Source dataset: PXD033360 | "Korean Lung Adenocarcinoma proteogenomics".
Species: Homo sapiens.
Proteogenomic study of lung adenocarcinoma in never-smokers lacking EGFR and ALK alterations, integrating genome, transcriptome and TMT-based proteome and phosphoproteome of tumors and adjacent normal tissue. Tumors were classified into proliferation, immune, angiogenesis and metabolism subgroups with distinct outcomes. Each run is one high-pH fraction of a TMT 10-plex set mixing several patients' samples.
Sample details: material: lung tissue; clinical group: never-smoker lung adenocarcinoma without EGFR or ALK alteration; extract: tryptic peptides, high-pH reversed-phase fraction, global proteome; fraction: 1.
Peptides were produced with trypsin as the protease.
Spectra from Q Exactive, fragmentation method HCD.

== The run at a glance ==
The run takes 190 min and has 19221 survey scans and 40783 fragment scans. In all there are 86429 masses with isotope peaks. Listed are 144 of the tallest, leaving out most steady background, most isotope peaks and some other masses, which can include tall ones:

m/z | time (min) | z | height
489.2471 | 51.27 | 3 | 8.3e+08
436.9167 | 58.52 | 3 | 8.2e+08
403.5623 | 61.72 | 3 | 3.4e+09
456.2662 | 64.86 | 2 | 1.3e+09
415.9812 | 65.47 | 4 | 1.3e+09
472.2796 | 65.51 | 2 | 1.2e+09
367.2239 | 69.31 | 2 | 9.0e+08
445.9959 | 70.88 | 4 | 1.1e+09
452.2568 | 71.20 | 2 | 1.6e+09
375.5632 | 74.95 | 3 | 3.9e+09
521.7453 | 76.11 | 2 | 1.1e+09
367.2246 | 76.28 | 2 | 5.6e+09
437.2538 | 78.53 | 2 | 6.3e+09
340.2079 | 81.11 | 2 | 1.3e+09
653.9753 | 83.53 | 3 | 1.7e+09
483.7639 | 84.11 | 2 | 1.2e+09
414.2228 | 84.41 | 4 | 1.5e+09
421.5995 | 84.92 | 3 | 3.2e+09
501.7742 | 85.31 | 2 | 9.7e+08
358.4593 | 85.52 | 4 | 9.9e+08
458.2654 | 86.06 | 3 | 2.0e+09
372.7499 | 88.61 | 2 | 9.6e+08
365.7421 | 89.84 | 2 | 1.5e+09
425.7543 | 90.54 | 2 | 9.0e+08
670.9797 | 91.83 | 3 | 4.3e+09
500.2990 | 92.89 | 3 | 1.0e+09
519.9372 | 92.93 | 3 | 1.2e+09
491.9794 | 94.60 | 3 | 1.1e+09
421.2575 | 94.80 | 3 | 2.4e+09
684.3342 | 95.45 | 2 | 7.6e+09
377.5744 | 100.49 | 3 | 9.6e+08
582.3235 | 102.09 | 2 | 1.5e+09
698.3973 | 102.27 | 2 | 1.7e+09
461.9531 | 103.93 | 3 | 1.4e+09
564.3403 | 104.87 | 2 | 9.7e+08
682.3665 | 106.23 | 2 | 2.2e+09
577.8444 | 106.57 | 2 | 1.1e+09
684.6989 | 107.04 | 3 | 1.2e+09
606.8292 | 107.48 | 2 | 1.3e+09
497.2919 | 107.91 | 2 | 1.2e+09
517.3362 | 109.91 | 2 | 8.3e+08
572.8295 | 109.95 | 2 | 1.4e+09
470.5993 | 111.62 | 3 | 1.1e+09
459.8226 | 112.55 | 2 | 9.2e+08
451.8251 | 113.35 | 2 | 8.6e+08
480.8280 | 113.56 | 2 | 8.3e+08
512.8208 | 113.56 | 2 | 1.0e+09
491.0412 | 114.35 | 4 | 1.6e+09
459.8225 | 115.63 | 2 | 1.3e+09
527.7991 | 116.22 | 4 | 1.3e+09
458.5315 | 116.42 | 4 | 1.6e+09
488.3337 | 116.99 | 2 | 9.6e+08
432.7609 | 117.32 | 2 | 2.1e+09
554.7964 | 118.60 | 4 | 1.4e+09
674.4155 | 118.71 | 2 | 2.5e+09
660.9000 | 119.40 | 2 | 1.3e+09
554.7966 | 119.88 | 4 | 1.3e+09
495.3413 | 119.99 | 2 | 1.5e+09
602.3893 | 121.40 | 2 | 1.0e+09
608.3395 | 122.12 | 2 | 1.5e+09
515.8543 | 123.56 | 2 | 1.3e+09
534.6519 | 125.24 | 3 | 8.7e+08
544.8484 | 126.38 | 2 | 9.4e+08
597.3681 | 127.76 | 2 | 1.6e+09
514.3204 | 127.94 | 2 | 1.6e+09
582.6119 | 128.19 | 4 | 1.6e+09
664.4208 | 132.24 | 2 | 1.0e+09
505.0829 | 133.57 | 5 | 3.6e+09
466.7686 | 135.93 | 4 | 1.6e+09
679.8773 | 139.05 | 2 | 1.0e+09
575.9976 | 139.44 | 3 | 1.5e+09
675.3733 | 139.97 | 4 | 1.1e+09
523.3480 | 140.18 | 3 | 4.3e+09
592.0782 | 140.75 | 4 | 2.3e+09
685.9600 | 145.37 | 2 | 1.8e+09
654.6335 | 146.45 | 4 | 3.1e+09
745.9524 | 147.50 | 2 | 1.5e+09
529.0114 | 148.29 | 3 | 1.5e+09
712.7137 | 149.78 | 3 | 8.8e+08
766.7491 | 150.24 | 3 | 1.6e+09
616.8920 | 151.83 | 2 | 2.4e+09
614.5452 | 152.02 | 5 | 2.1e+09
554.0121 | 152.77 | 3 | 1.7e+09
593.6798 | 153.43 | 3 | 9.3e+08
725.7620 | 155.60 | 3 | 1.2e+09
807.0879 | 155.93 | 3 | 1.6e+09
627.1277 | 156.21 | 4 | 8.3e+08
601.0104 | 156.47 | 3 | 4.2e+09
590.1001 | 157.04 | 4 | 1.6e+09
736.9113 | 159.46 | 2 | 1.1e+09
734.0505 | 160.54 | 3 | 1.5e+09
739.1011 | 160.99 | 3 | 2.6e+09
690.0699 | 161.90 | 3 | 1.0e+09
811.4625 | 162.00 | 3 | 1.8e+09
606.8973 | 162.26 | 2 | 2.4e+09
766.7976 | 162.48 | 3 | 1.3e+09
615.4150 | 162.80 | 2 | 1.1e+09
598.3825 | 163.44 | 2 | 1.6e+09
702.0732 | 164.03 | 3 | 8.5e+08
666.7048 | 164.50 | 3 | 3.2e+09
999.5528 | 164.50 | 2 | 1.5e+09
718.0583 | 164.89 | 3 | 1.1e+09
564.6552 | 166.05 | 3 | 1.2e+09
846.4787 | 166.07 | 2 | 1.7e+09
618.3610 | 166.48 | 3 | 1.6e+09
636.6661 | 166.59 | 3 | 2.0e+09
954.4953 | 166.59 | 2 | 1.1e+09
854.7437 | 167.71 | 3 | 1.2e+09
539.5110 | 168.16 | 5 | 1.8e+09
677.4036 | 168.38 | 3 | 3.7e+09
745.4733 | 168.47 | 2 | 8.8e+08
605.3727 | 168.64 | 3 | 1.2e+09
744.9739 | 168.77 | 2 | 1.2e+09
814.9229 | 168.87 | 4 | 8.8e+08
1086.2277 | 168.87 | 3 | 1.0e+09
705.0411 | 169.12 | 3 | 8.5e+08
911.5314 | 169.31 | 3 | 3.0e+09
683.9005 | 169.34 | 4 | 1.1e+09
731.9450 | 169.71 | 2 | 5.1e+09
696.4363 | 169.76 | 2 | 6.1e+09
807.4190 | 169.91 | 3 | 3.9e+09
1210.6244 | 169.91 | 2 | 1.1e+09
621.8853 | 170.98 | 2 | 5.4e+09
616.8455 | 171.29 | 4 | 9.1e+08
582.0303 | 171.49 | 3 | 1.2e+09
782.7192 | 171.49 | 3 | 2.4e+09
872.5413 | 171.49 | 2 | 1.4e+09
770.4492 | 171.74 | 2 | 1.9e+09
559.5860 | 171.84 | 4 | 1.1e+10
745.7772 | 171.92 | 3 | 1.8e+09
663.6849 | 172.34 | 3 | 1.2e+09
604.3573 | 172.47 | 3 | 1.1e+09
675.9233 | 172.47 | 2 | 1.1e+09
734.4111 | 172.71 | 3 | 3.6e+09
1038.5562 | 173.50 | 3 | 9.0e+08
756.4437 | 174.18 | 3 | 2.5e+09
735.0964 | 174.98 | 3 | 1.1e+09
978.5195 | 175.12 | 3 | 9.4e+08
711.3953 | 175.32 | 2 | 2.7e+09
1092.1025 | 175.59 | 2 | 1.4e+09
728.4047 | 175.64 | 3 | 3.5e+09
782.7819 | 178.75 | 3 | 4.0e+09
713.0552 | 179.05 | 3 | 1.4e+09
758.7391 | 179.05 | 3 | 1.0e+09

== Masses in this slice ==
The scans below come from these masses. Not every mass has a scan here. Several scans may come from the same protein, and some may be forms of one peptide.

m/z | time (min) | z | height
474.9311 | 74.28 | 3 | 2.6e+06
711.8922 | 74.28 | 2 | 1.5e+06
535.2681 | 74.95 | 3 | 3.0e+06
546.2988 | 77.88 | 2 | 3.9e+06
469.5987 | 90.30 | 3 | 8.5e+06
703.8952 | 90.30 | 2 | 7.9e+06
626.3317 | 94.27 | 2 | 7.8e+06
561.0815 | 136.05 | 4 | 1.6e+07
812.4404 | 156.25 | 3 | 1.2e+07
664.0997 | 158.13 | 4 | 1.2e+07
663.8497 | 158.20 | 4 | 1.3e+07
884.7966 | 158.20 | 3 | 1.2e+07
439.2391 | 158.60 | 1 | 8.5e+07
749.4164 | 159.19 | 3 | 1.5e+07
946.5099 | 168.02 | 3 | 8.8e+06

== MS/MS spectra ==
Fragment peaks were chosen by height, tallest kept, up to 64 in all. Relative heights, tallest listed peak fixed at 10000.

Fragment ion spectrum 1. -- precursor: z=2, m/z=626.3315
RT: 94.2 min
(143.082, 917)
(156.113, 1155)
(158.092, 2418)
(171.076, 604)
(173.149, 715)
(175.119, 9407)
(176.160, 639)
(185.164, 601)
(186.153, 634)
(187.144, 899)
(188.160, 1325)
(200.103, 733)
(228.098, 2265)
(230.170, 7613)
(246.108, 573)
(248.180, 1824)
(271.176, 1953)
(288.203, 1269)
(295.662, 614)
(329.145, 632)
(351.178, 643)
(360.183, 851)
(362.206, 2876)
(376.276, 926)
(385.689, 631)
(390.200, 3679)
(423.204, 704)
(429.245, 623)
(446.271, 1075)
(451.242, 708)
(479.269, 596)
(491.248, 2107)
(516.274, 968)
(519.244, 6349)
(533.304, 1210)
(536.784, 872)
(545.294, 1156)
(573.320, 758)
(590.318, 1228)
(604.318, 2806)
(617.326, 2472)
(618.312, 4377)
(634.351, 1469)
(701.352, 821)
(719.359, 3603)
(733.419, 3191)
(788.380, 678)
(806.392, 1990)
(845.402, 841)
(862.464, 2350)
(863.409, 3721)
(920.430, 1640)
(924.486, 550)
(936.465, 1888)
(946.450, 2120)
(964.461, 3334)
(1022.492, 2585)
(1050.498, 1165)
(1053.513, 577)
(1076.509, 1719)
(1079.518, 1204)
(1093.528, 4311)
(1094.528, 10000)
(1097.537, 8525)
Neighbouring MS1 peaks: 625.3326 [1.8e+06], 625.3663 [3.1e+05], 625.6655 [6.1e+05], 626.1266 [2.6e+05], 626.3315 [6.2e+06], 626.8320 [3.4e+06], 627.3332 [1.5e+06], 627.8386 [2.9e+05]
Identified fragments: 158.092 = y1-NH3 | 175.119 = y1 | 228.098 = int TSG-H2O | 230.170 = cleaved tag | 246.108 = int TSG | 271.176 = y2-NH3 | 288.203 = y2 | 362.206 = a1 | 390.200 = b1 | 429.245 = y4-NH3 | 446.271 = y4 | 491.248 = a2 | 516.274 = y5-NH3 | 519.244 = b2 | 533.304 = y5 | 590.318 = a3 | 617.326 = prec-H2O²⁺ | 618.312 = b3 | 634.351 = y6 | 701.352 = b4-H2O | 719.359 = b4 | 733.419 = y7 | 788.380 = b5-H2O | 806.392 = b5 | 845.402 = b6-H2O | 862.464 = y8 | 863.409 = b6 | 936.465 = a7 | 946.450 = b7-H2O | 964.461 = b7
Peptide matches:
1. (tmt)-C(cam)EVTSGTLR: firm
From: von Willebrand factor A domain-containing protein 8 (VWA8, A3KMH1)

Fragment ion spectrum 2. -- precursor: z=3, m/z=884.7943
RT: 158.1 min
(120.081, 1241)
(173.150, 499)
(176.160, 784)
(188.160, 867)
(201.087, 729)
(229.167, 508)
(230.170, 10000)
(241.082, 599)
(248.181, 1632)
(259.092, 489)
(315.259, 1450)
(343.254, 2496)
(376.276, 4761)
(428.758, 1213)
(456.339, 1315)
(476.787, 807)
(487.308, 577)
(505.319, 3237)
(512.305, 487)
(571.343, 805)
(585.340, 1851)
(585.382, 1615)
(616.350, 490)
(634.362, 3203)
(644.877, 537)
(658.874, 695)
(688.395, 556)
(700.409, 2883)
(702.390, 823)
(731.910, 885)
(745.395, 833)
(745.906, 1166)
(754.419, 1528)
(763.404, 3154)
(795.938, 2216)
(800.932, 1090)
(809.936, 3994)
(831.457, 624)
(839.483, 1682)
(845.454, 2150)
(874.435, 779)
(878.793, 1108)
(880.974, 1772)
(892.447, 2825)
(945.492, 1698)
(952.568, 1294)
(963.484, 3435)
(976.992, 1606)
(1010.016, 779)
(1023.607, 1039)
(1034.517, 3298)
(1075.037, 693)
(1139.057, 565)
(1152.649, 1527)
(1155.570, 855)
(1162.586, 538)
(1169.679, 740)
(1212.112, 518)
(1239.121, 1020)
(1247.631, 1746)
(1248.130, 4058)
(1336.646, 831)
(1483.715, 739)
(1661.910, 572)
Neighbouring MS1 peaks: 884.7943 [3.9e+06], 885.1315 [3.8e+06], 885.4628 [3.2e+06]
Identified fragments: 120.081 = immonium F | 201.087 = int AE | 230.170 = cleaved tag | 241.082 = int EE-H2O | 259.092 = int EE | 315.259 = a1 | 343.254 = b1 | 376.276 = y1 | 428.758 = b5²⁺ | 456.339 = b2 | 476.787 = b6-NH3²⁺ | 487.308 = y2-H2O | 505.319 = y2 | 512.305 = b7-NH3²⁺ | 585.340 = b8²⁺ | 585.382 = b3 | 616.350 = y3-H2O | 634.362 = y3 | 658.874 = b9²⁺ | 700.409 = b4 | 702.390 = b10²⁺ | 745.395 = y4-H2O | 745.906 = b11²⁺ | 763.404 = y4 | 800.932 = b12-H2O²⁺ | 809.936 = b12²⁺ | 839.483 = b5-NH3 | 845.454 = b13²⁺ | 874.435 = y5-H2O | 878.793 = prec-H2O³⁺ | 880.974 = b14²⁺ | 892.447 = y5 | 945.492 = b15²⁺ | 952.568 = b6-NH3 | 963.484 = y6 | 976.992 = y15²⁺ | 1010.016 = b16²⁺ | 1023.607 = b7-NH3 | 1034.517 = y7 | 1139.057 = b18²⁺ | 1152.649 = b8-NH3 | 1155.570 = y18²⁺ | 1162.586 = y8 | 1169.679 = b8 | 1336.646 = y10 | 1483.715 = y11
Peptide matches:
1. (tmt)-LLEDRLAEFSSQAAEEEEK(tmt): firm
From: Myosin-14 (MYH14, Q7Z406)

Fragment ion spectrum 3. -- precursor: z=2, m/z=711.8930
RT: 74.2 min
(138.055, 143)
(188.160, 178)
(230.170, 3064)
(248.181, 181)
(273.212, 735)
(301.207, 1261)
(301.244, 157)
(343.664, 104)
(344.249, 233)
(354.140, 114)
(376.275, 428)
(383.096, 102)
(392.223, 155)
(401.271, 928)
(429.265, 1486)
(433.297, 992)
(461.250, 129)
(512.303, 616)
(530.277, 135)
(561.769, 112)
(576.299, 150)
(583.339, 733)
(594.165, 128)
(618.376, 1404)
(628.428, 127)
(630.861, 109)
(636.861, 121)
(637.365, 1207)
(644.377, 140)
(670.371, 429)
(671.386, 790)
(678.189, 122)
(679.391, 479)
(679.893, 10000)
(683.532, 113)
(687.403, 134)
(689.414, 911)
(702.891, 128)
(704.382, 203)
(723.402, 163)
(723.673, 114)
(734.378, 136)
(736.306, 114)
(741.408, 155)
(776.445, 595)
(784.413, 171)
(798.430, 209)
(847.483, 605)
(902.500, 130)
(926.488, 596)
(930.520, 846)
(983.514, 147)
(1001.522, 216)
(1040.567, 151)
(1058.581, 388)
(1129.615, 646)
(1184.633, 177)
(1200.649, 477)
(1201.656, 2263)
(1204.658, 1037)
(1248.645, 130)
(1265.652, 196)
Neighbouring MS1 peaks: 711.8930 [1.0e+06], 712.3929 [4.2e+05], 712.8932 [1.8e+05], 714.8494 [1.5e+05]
Identified fragments: 230.170 = cleaved tag | 273.212 = a1 | 301.207 = b1 | 376.275 = y1 | 401.271 = a2 | 429.265 = b2 | 433.297 = y2 | 512.303 = b3-CH4SO | 576.299 = b3 | 583.339 = b4-CH4SO | 618.376 = y4 | 670.371 = b5-CH4SO | 679.893 = prec-CH4SO²⁺ | 689.414 = y5 | 702.891 = prec-H2O²⁺ | 741.408 = b6-CH4SO | 776.445 = y6 | 798.430 = b7-CH4SO | 847.483 = y7 | 926.488 = b8-CH4SO | 930.520 = y8-CH4SO | 983.514 = b9-CH4SO | 1058.581 = y9-CH4SO
Peptide matches:
1. (tmt)-AQM(ox)ASAGQGK(tmt): firm
From: Myosin-14 (MYH14, Q7Z406)

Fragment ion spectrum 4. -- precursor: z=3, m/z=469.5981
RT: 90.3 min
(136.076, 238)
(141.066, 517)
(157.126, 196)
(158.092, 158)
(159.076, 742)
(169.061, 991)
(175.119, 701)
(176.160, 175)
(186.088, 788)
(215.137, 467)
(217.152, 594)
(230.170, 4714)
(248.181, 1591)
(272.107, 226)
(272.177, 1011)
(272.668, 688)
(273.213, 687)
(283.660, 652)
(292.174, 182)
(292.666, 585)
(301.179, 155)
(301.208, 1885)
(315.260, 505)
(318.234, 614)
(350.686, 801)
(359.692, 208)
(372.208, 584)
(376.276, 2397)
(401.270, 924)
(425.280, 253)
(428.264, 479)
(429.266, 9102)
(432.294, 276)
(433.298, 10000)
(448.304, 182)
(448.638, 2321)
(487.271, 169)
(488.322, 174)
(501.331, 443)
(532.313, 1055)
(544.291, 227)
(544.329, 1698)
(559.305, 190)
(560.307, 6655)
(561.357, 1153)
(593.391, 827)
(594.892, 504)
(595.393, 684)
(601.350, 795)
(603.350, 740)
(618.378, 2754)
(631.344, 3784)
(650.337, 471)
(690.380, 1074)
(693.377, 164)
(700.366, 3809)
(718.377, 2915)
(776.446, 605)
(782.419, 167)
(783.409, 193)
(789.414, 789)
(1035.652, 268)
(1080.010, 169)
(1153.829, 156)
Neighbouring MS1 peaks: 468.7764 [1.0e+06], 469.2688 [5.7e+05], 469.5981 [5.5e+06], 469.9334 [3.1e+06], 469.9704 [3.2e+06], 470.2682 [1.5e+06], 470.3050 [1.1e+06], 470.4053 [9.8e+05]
Compared with scan 3, this peptide measures about 16.00 Da lighter. Shared peaks include that scan's b1, b2, y1, y2, y4 and y6. Moved by the same mass: scan 3's b3 to 560.307.
Identified fragments: 141.066 = int AS-H2O | 158.092 = int GQ-CO | 159.076 = int AS | 186.088 = int GQ | 217.152 = y2²⁺ | 230.170 = cleaved tag | 272.668 = y3-NH3²⁺ | 273.213 = a1 | 301.179 = y4-NH3²⁺ | 301.208 = b1 | 376.276 = y1 | 401.270 = a2 | 429.266 = b2 | 433.298 = y2 | 532.313 = a3 | 544.329 = y3-NH3 | 560.307 = b3 | 561.357 = y3 | 601.350 = y4-NH3 | 603.350 = a4 | 618.378 = y4 | 631.344 = b4 | 690.380 = a5 | 700.366 = b5-H2O | 718.377 = b5 | 776.446 = y6 | 789.414 = b6
Peptide matches:
1. (tmt)-AQMASAGQGK(tmt): firm
From: Myosin-14 (MYH14, Q7Z406)

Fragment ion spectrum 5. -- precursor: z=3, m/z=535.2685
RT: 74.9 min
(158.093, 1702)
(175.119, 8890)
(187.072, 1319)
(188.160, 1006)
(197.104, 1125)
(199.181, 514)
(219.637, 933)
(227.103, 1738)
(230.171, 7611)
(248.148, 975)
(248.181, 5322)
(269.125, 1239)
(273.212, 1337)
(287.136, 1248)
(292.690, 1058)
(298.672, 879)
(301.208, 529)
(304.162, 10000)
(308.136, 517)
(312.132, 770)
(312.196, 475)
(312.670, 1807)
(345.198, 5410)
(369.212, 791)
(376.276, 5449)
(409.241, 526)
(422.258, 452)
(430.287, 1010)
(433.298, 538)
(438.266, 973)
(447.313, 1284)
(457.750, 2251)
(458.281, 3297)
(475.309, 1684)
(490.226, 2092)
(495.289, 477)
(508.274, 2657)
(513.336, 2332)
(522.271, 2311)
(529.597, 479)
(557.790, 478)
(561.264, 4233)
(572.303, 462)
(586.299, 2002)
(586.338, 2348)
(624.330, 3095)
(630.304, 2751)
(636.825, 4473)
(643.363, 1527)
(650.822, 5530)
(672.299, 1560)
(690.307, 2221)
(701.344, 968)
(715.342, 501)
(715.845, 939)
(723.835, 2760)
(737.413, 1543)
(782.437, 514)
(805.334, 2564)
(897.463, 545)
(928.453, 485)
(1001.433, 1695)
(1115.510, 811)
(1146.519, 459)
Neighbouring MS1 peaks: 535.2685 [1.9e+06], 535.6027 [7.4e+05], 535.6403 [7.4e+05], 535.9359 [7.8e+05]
Identified fragments: 158.093 = y1-NH3 | 175.119 = y1 | 187.072 = int GE | 230.171 = cleaved tag | 287.136 = y2-NH3 | 304.162 = y2 | 345.198 = b1 | 430.287 = a2 | 457.750 = b6²⁺ | 458.281 = b2 | 490.226 = y4 | 522.271 = b7²⁺ | 529.597 = prec-NH3³⁺ | 557.790 = b8²⁺ | 561.264 = y5 | 586.299 = b9²⁺ | 586.338 = b3 | 630.304 = y11²⁺ | 643.363 = b4 | 650.822 = b10²⁺ | 672.299 = y6-H2O | 690.307 = y6 | 715.342 = b11²⁺ | 782.437 = b5-NH3 | 805.334 = y7 | 897.463 = b6-NH3 | 1001.433 = y9-NH3 | 1146.519 = y10
Peptide matches:
1. (tmt)-DLQGRDEAGEER: firm
From: Myosin-14 (MYH14, Q7Z406)

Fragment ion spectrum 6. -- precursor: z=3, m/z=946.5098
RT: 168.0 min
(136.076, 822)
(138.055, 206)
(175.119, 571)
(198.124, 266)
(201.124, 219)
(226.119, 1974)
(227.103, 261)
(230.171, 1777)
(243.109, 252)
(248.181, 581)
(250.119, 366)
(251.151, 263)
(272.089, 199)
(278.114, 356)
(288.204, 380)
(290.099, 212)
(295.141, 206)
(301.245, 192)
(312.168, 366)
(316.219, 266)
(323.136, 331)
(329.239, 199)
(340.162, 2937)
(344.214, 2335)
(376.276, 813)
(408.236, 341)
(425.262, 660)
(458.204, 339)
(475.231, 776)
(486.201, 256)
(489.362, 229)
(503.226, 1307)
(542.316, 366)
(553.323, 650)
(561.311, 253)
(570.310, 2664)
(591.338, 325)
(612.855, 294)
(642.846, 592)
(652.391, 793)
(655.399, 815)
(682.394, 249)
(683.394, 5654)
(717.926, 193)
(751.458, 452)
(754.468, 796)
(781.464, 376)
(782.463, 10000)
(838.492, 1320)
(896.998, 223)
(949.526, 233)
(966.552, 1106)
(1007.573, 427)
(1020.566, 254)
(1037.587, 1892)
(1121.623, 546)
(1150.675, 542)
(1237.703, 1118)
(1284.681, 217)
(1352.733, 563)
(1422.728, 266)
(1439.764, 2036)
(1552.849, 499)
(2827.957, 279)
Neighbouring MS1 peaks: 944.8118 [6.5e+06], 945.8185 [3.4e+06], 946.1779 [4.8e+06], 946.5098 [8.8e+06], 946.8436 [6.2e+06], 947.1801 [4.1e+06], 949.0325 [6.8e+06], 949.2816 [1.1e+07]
Identified fragments: 136.076 = immonium Y | 175.119 = y1 | 198.124 = int PQ-CO | 201.124 = int IS | 226.119 = int PQ | 227.103 = int PE | 230.171 = cleaved tag | 243.109 = int QN | 250.119 = int NY-CO | 251.151 = int HL | 272.089 = int SDS-H2O | 278.114 = int NY | 288.204 = y2 | 290.099 = int SDS | 316.219 = a1 | 340.162 = int PQN | 344.214 = b1 | 408.236 = y3-NH3 | 425.262 = y3 | 503.226 = int PQNY | 542.316 = a3 | 553.323 = y4 | 570.310 = b3 | 652.391 = y5 | 655.399 = a4 | 683.394 = b4 | 751.458 = y6 | 754.468 = a5 | 782.463 = b5 | 838.492 = y7 | 949.526 = y8-NH3 | 966.552 = y8 | 1007.573 = b7 | 1020.566 = y9-NH3 | 1037.587 = y9 | 1121.623 = b8 | 1150.675 = y10 | 1237.703 = y11 | 1284.681 = b9 | 1352.733 = y12 | 1422.728 = y13-NH3 | 1439.764 = y13 | 1552.849 = y14
Peptide matches:
1. (tmt)-NPELVPQNYISDSLAQSVVQHLR selected as M+1: firm
From: von Willebrand factor A domain-containing protein 8 (VWA8, A3KMH1)

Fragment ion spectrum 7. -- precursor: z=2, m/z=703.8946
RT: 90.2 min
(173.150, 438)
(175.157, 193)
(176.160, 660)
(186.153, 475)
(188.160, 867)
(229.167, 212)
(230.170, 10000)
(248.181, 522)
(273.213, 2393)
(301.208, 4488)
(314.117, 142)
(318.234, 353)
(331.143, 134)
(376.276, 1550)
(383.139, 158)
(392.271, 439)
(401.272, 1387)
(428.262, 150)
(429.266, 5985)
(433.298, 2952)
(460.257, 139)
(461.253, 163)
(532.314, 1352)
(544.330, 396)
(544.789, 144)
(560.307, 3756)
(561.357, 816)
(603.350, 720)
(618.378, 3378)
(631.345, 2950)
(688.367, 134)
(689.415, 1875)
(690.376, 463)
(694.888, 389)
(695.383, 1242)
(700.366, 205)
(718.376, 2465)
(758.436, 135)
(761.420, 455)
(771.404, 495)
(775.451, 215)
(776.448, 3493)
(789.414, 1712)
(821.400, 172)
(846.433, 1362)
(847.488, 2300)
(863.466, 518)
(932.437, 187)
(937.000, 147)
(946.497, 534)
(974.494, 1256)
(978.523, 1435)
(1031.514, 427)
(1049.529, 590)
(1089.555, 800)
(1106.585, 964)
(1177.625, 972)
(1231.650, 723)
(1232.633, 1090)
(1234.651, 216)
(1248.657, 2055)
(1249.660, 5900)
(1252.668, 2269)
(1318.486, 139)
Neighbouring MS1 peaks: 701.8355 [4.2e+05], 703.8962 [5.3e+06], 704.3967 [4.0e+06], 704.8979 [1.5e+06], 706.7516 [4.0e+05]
The same neutral mass as scan 4, at another charge and at about the same time. The peaks in common include that scan's b4, b5, b6, y1, y2, y3, y4 and y6.
Identified fragments: 230.170 = cleaved tag | 273.213 = a1 | 301.208 = b1 | 331.143 = int QMA | 376.276 = y1 | 401.272 = a2 | 429.266 = b2 | 433.298 = y2 | 532.314 = a3 | 544.330 = y3-NH3 | 544.789 = y9-H2O²⁺ | 560.307 = b3 | 561.357 = y3 | 603.350 = a4 | 618.378 = y4 | 631.345 = b4 | 689.415 = y5 | 694.888 = prec-H2O²⁺ | 695.383 = prec-NH3²⁺ | 700.366 = b5-H2O | 718.376 = b5 | 758.436 = y6-H2O | 761.420 = a6 | 771.404 = b6-H2O | 776.448 = y6 | 789.414 = b6 | 846.433 = b7 | 847.488 = y7 | 946.497 = a8 | 974.494 = b8 | 978.523 = y8 | 1031.514 = b9 | 1089.555 = y9-NH3 | 1106.585 = y9
Peptide matches:
1. (tmt)-AQMASAGQGK(tmt): firm
From: Myosin-14 (MYH14, Q7Z406)

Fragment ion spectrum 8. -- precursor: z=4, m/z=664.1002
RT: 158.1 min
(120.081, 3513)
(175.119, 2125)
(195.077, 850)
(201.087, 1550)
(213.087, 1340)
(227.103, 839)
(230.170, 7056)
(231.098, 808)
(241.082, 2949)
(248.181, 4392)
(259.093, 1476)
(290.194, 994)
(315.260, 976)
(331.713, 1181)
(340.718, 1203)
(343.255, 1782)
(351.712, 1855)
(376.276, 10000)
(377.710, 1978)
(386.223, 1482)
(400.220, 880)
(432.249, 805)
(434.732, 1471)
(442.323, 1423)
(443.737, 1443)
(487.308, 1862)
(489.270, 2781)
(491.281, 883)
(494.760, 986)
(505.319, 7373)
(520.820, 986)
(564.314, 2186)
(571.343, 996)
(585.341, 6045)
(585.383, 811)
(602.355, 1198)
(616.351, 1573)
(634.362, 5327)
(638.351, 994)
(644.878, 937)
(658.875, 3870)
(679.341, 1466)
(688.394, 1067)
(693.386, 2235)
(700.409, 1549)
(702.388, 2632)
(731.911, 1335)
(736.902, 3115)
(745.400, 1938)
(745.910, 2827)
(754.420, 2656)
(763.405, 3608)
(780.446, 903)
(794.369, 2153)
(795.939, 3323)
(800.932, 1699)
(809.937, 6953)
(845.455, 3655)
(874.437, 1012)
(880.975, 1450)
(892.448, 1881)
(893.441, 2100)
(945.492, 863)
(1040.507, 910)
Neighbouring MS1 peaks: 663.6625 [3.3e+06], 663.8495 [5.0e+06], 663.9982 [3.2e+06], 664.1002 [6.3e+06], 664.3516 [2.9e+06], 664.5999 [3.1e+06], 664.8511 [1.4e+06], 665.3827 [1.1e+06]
Identified fragments: 120.081 = immonium F | 201.087 = int AE | 230.170 = cleaved tag | 231.098 = int EE-CO | 241.082 = int EE-H2O | 259.093 = int EE | 315.260 = a1 | 343.255 = b1 | 376.276 = y1 | 487.308 = y2-H2O | 505.319 = y2 | 520.820 = b7²⁺ | 585.341 = b8²⁺ | 585.383 = b3 | 616.351 = y3-H2O | 634.362 = y3 | 658.875 = b9²⁺ | 693.386 = b10-H2O²⁺ | 700.409 = b4 | 702.388 = b10²⁺ | 736.902 = b11-H2O²⁺ | 745.400 = y4-H2O | 745.910 = b11²⁺ | 763.405 = y4 | 800.932 = b12-H2O²⁺ | 809.937 = b12²⁺ | 845.455 = b13²⁺ | 874.437 = y5-H2O | 880.975 = b14²⁺ | 892.448 = y5 | 945.492 = b15²⁺
Peptide matches:
1. (tmt)-LLEDRLAEFSSQAAEEEEK(tmt) selected as M+1: firm
From: Myosin-14 (MYH14, Q7Z406)

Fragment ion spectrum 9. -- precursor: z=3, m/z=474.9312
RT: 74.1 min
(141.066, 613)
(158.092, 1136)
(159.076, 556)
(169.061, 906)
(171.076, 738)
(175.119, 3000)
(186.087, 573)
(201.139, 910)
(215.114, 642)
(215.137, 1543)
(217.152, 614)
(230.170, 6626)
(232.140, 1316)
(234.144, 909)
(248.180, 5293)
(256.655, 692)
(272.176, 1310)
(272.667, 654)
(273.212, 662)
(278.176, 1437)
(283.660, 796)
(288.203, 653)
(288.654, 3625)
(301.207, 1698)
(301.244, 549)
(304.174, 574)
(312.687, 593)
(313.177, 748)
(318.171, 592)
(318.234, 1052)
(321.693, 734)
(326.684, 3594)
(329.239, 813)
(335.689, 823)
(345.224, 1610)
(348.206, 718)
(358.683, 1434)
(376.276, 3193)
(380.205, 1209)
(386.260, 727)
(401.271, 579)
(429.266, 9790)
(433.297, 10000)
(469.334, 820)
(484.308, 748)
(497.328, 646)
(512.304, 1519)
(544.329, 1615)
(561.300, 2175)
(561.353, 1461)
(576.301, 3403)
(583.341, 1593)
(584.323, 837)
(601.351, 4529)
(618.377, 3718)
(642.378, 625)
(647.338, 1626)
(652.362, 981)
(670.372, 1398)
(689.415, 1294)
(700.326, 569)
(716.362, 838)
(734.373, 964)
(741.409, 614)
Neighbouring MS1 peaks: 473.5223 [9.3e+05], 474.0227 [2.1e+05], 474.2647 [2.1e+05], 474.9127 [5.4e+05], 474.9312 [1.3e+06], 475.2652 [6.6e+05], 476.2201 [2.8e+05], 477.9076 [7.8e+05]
The same neutral mass as scan 3, in a different charge state and at about the same time. Shared peaks include that scan's b1, b2, b3, y1, y2, y4 and y5.
Identified fragments: 141.066 = int AS-H2O | 158.092 = int GQ-CO | 159.076 = int AS | 186.087 = int GQ | 217.152 = y2²⁺ | 230.170 = cleaved tag | 272.667 = y3-NH3²⁺ | 273.212 = a1 | 301.207 = b1 | 376.276 = y1 | 401.271 = a2 | 429.266 = b2 | 433.297 = y2 | 512.304 = b3-CH4SO | 544.329 = y3-NH3 | 561.353 = y3 | 576.301 = b3 | 583.341 = b4-CH4SO | 601.351 = y4-NH3 | 618.377 = y4 | 647.338 = b4 | 670.372 = b5-CH4SO | 689.415 = y5 | 716.362 = b5-H2O | 734.373 = b5 | 741.409 = b6-CH4SO
Peptide matches:
1. (tmt)-AQM(ox)ASAGQGK(tmt): firm
From: Myosin-14 (MYH14, Q7Z406)

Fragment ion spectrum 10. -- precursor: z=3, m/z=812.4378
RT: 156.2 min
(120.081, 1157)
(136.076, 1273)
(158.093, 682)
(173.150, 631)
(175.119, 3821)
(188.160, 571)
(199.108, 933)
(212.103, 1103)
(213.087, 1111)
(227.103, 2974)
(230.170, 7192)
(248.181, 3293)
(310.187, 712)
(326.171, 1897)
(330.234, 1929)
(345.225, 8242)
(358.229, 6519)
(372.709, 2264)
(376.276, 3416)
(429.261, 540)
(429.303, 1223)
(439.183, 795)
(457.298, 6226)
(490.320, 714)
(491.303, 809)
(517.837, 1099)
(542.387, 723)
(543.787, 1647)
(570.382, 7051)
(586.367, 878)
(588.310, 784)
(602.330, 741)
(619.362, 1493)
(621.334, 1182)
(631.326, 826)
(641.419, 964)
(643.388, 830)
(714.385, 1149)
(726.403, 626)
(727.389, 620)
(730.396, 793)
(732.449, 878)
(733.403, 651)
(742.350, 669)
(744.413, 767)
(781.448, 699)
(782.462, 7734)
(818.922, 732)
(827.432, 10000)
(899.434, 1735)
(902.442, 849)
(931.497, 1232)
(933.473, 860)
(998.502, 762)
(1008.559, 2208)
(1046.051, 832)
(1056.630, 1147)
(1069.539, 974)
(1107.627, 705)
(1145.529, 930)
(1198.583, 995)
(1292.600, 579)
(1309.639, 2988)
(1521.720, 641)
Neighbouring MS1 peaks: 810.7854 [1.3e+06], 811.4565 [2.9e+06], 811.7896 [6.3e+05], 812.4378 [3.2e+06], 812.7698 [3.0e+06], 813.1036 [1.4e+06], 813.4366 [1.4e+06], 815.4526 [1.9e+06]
Identified fragments: 158.093 = y1-NH3 | 175.119 = y1 | 199.108 = int PE-CO | 213.087 = int PD | 227.103 = int PE | 230.170 = cleaved tag | 326.171 = int LPD | 330.234 = a1 | 345.225 = y3 | 358.229 = b1 | 372.709 = y6²⁺ | 429.303 = a2 | 439.183 = int PDPE | 457.298 = b2 | 542.387 = a3 | 543.787 = y10²⁺ | 570.382 = b3 | 588.310 = y5 | 714.385 = y13²⁺ | 726.403 = y6-H2O | 727.389 = y6-NH3 | 744.413 = y6 | 782.462 = b5 | 818.922 = y15-NH3²⁺ | 827.432 = y15²⁺ | 899.434 = y8-NH3 | 933.473 = y17²⁺ | 998.502 = y9-NH3 | 1008.559 = b7 | 1046.051 = b17²⁺ | 1069.539 = y10-NH3 | 1107.627 = b8 | 1198.583 = y11-NH3
Peptide matches:
1. (tmt)-QVLPDPEVLEAVGDRQDGLR: firm
From: Pre-B-cell leukemia transcription factor-interacting protein 1 (PBXIP1, Q96AQ6)

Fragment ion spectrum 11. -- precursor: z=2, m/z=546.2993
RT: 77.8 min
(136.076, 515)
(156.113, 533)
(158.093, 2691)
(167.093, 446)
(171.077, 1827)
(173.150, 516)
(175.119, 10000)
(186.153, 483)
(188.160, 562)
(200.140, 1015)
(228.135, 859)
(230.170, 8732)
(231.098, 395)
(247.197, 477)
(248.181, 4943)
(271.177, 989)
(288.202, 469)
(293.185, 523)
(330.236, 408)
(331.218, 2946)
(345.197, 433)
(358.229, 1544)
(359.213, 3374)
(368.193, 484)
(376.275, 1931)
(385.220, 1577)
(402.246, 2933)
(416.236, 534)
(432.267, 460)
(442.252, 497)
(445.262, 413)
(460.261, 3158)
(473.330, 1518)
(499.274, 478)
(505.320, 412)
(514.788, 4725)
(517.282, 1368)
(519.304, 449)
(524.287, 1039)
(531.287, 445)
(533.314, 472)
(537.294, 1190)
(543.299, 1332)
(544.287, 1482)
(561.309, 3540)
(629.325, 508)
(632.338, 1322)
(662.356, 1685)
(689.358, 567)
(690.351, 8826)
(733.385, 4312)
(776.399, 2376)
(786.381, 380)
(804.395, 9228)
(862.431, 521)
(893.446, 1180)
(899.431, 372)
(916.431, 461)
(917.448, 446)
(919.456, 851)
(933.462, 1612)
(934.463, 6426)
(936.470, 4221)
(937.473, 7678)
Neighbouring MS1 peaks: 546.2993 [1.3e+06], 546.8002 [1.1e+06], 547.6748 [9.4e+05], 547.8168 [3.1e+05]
Identified fragments: 158.093 = y1-NH3 | 175.119 = y1 | 200.140 = int NI-CO | 228.135 = int NI | 230.170 = cleaved tag | 231.098 = int TE | 271.177 = y2-NH3 | 288.202 = y2 | 331.218 = a1 | 359.213 = b1 | 385.220 = y3-NH3 | 402.246 = y3 | 432.267 = a2 | 442.252 = b2-H2O | 460.261 = b2 | 531.287 = y4 | 533.314 = a3 | 537.294 = prec-H2O²⁺ | 543.299 = b3-H2O | 561.309 = b3 | 632.338 = y5 | 662.356 = a4 | 690.351 = b4 | 733.385 = y6 | 776.399 = a5 | 786.381 = b5-H2O | 804.395 = b5
Peptide matches:
1. (tmt)-ETTENIR: firm
From: Polymerase delta-interacting protein 2 (POLDIP2, Q9Y2S7)

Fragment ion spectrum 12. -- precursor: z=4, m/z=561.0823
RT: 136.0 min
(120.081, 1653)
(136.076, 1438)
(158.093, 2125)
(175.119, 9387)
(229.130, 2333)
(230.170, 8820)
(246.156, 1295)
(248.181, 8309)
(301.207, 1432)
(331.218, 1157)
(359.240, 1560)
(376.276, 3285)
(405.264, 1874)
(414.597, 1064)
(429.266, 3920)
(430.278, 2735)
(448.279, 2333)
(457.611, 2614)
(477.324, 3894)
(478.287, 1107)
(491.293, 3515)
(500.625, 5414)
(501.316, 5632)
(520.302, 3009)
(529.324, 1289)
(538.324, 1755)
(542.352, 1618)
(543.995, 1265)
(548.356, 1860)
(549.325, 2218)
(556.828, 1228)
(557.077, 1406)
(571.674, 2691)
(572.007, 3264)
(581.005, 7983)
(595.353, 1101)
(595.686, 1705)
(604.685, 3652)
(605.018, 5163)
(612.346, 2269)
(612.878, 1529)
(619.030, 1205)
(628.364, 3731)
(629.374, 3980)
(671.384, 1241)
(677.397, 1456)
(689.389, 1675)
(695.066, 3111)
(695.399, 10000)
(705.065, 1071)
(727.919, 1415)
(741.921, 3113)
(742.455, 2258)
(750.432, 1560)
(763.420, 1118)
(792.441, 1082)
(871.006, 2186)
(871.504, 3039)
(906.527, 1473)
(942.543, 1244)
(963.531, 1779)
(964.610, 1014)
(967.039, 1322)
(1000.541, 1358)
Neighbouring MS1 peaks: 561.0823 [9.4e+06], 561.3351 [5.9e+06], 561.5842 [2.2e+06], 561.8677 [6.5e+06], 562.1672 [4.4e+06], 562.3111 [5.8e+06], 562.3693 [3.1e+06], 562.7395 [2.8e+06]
Identified fragments: 158.093 = y1-NH3 | 175.119 = y1 | 229.130 = y2-NH3 | 230.170 = cleaved tag | 246.156 = y2 | 301.207 = b1 | 359.240 = y3 | 414.597 = b7³⁺ | 429.266 = b2 | 430.278 = y4 | 457.611 = b8³⁺ | 500.625 = b9³⁺ | 501.316 = y5 | 538.324 = b10³⁺ | 542.352 = b3 | 548.356 = b6-NH3²⁺ | 556.828 = prec-NH3⁴⁺ | 557.077 = prec-NH3⁴⁺+i | 581.005 = b11³⁺ | 604.685 = b12³⁺ | 605.018 = y14³⁺ | 612.346 = y6-NH3 | 612.878 = b7-NH3²⁺ | 628.364 = b13³⁺ | 629.374 = y6 | 677.397 = b8-NH3²⁺ | 741.921 = b9-NH3²⁺ | 742.455 = y7 | 750.432 = b9²⁺ | 871.006 = b11²⁺ | 871.504 = y8 | 906.527 = b12²⁺ | 1000.541 = y9
Peptide matches:
1. (tmt)-AQLGRK(tmt)EEELQAALAR: firm
From: Myosin-14 (MYH14, Q7Z406)

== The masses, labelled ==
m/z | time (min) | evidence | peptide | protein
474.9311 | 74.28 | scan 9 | (tmt)-AQM(ox)ASAGQGK(tmt) | MYH14
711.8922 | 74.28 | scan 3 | (tmt)-AQM(ox)ASAGQGK(tmt) | MYH14
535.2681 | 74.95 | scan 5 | (tmt)-DLQGRDEAGEER | MYH14
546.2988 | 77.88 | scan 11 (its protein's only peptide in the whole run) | (tmt)-ETTENIR | POLDIP2 (rests on one peptide)
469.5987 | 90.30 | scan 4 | (tmt)-AQMASAGQGK(tmt) | MYH14
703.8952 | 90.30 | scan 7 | (tmt)-AQMASAGQGK(tmt) | MYH14
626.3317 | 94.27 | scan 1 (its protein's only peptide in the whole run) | (tmt)-C(cam)EVTSGTLR | VWA8 (rests on one peptide)
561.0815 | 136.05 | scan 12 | (tmt)-AQLGRK(tmt)EEELQAALAR | MYH14
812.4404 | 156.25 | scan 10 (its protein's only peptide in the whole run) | (tmt)-QVLPDPEVLEAVGDRQDGLR | PBXIP1 (rests on one peptide)
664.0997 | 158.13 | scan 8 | (tmt)-LLEDRLAEFSSQAAEEEEK(tmt) selected as M+1 | MYH14
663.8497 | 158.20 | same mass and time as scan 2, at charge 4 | (tmt)-LLEDRLAEFSSQAAEEEEK(tmt) | MYH14
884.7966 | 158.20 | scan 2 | (tmt)-LLEDRLAEFSSQAAEEEEK(tmt) | MYH14
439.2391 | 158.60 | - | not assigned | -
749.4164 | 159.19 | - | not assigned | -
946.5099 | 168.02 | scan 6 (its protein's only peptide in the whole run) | (tmt)-NPELVPQNYISDSLAQSVVQHLR selected as M+1 | VWA8 (rests on one peptide)

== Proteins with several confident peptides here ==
- Scans 1 and 6: 2 peptides of von Willebrand factor A domain-containing protein 8 (VWA8, A3KMH1). These scans cover residues 72-94 and 724-732 of its 1905 residues.
- Scans 2, 3, 4, 5, 7, 8, 9 and 12: 4 peptides of Myosin-14 (MYH14, Q7Z406). These scans cover residues 1020-1038, 1100-1115, 1596-1607 and 1648-1657 of its 1995 residues.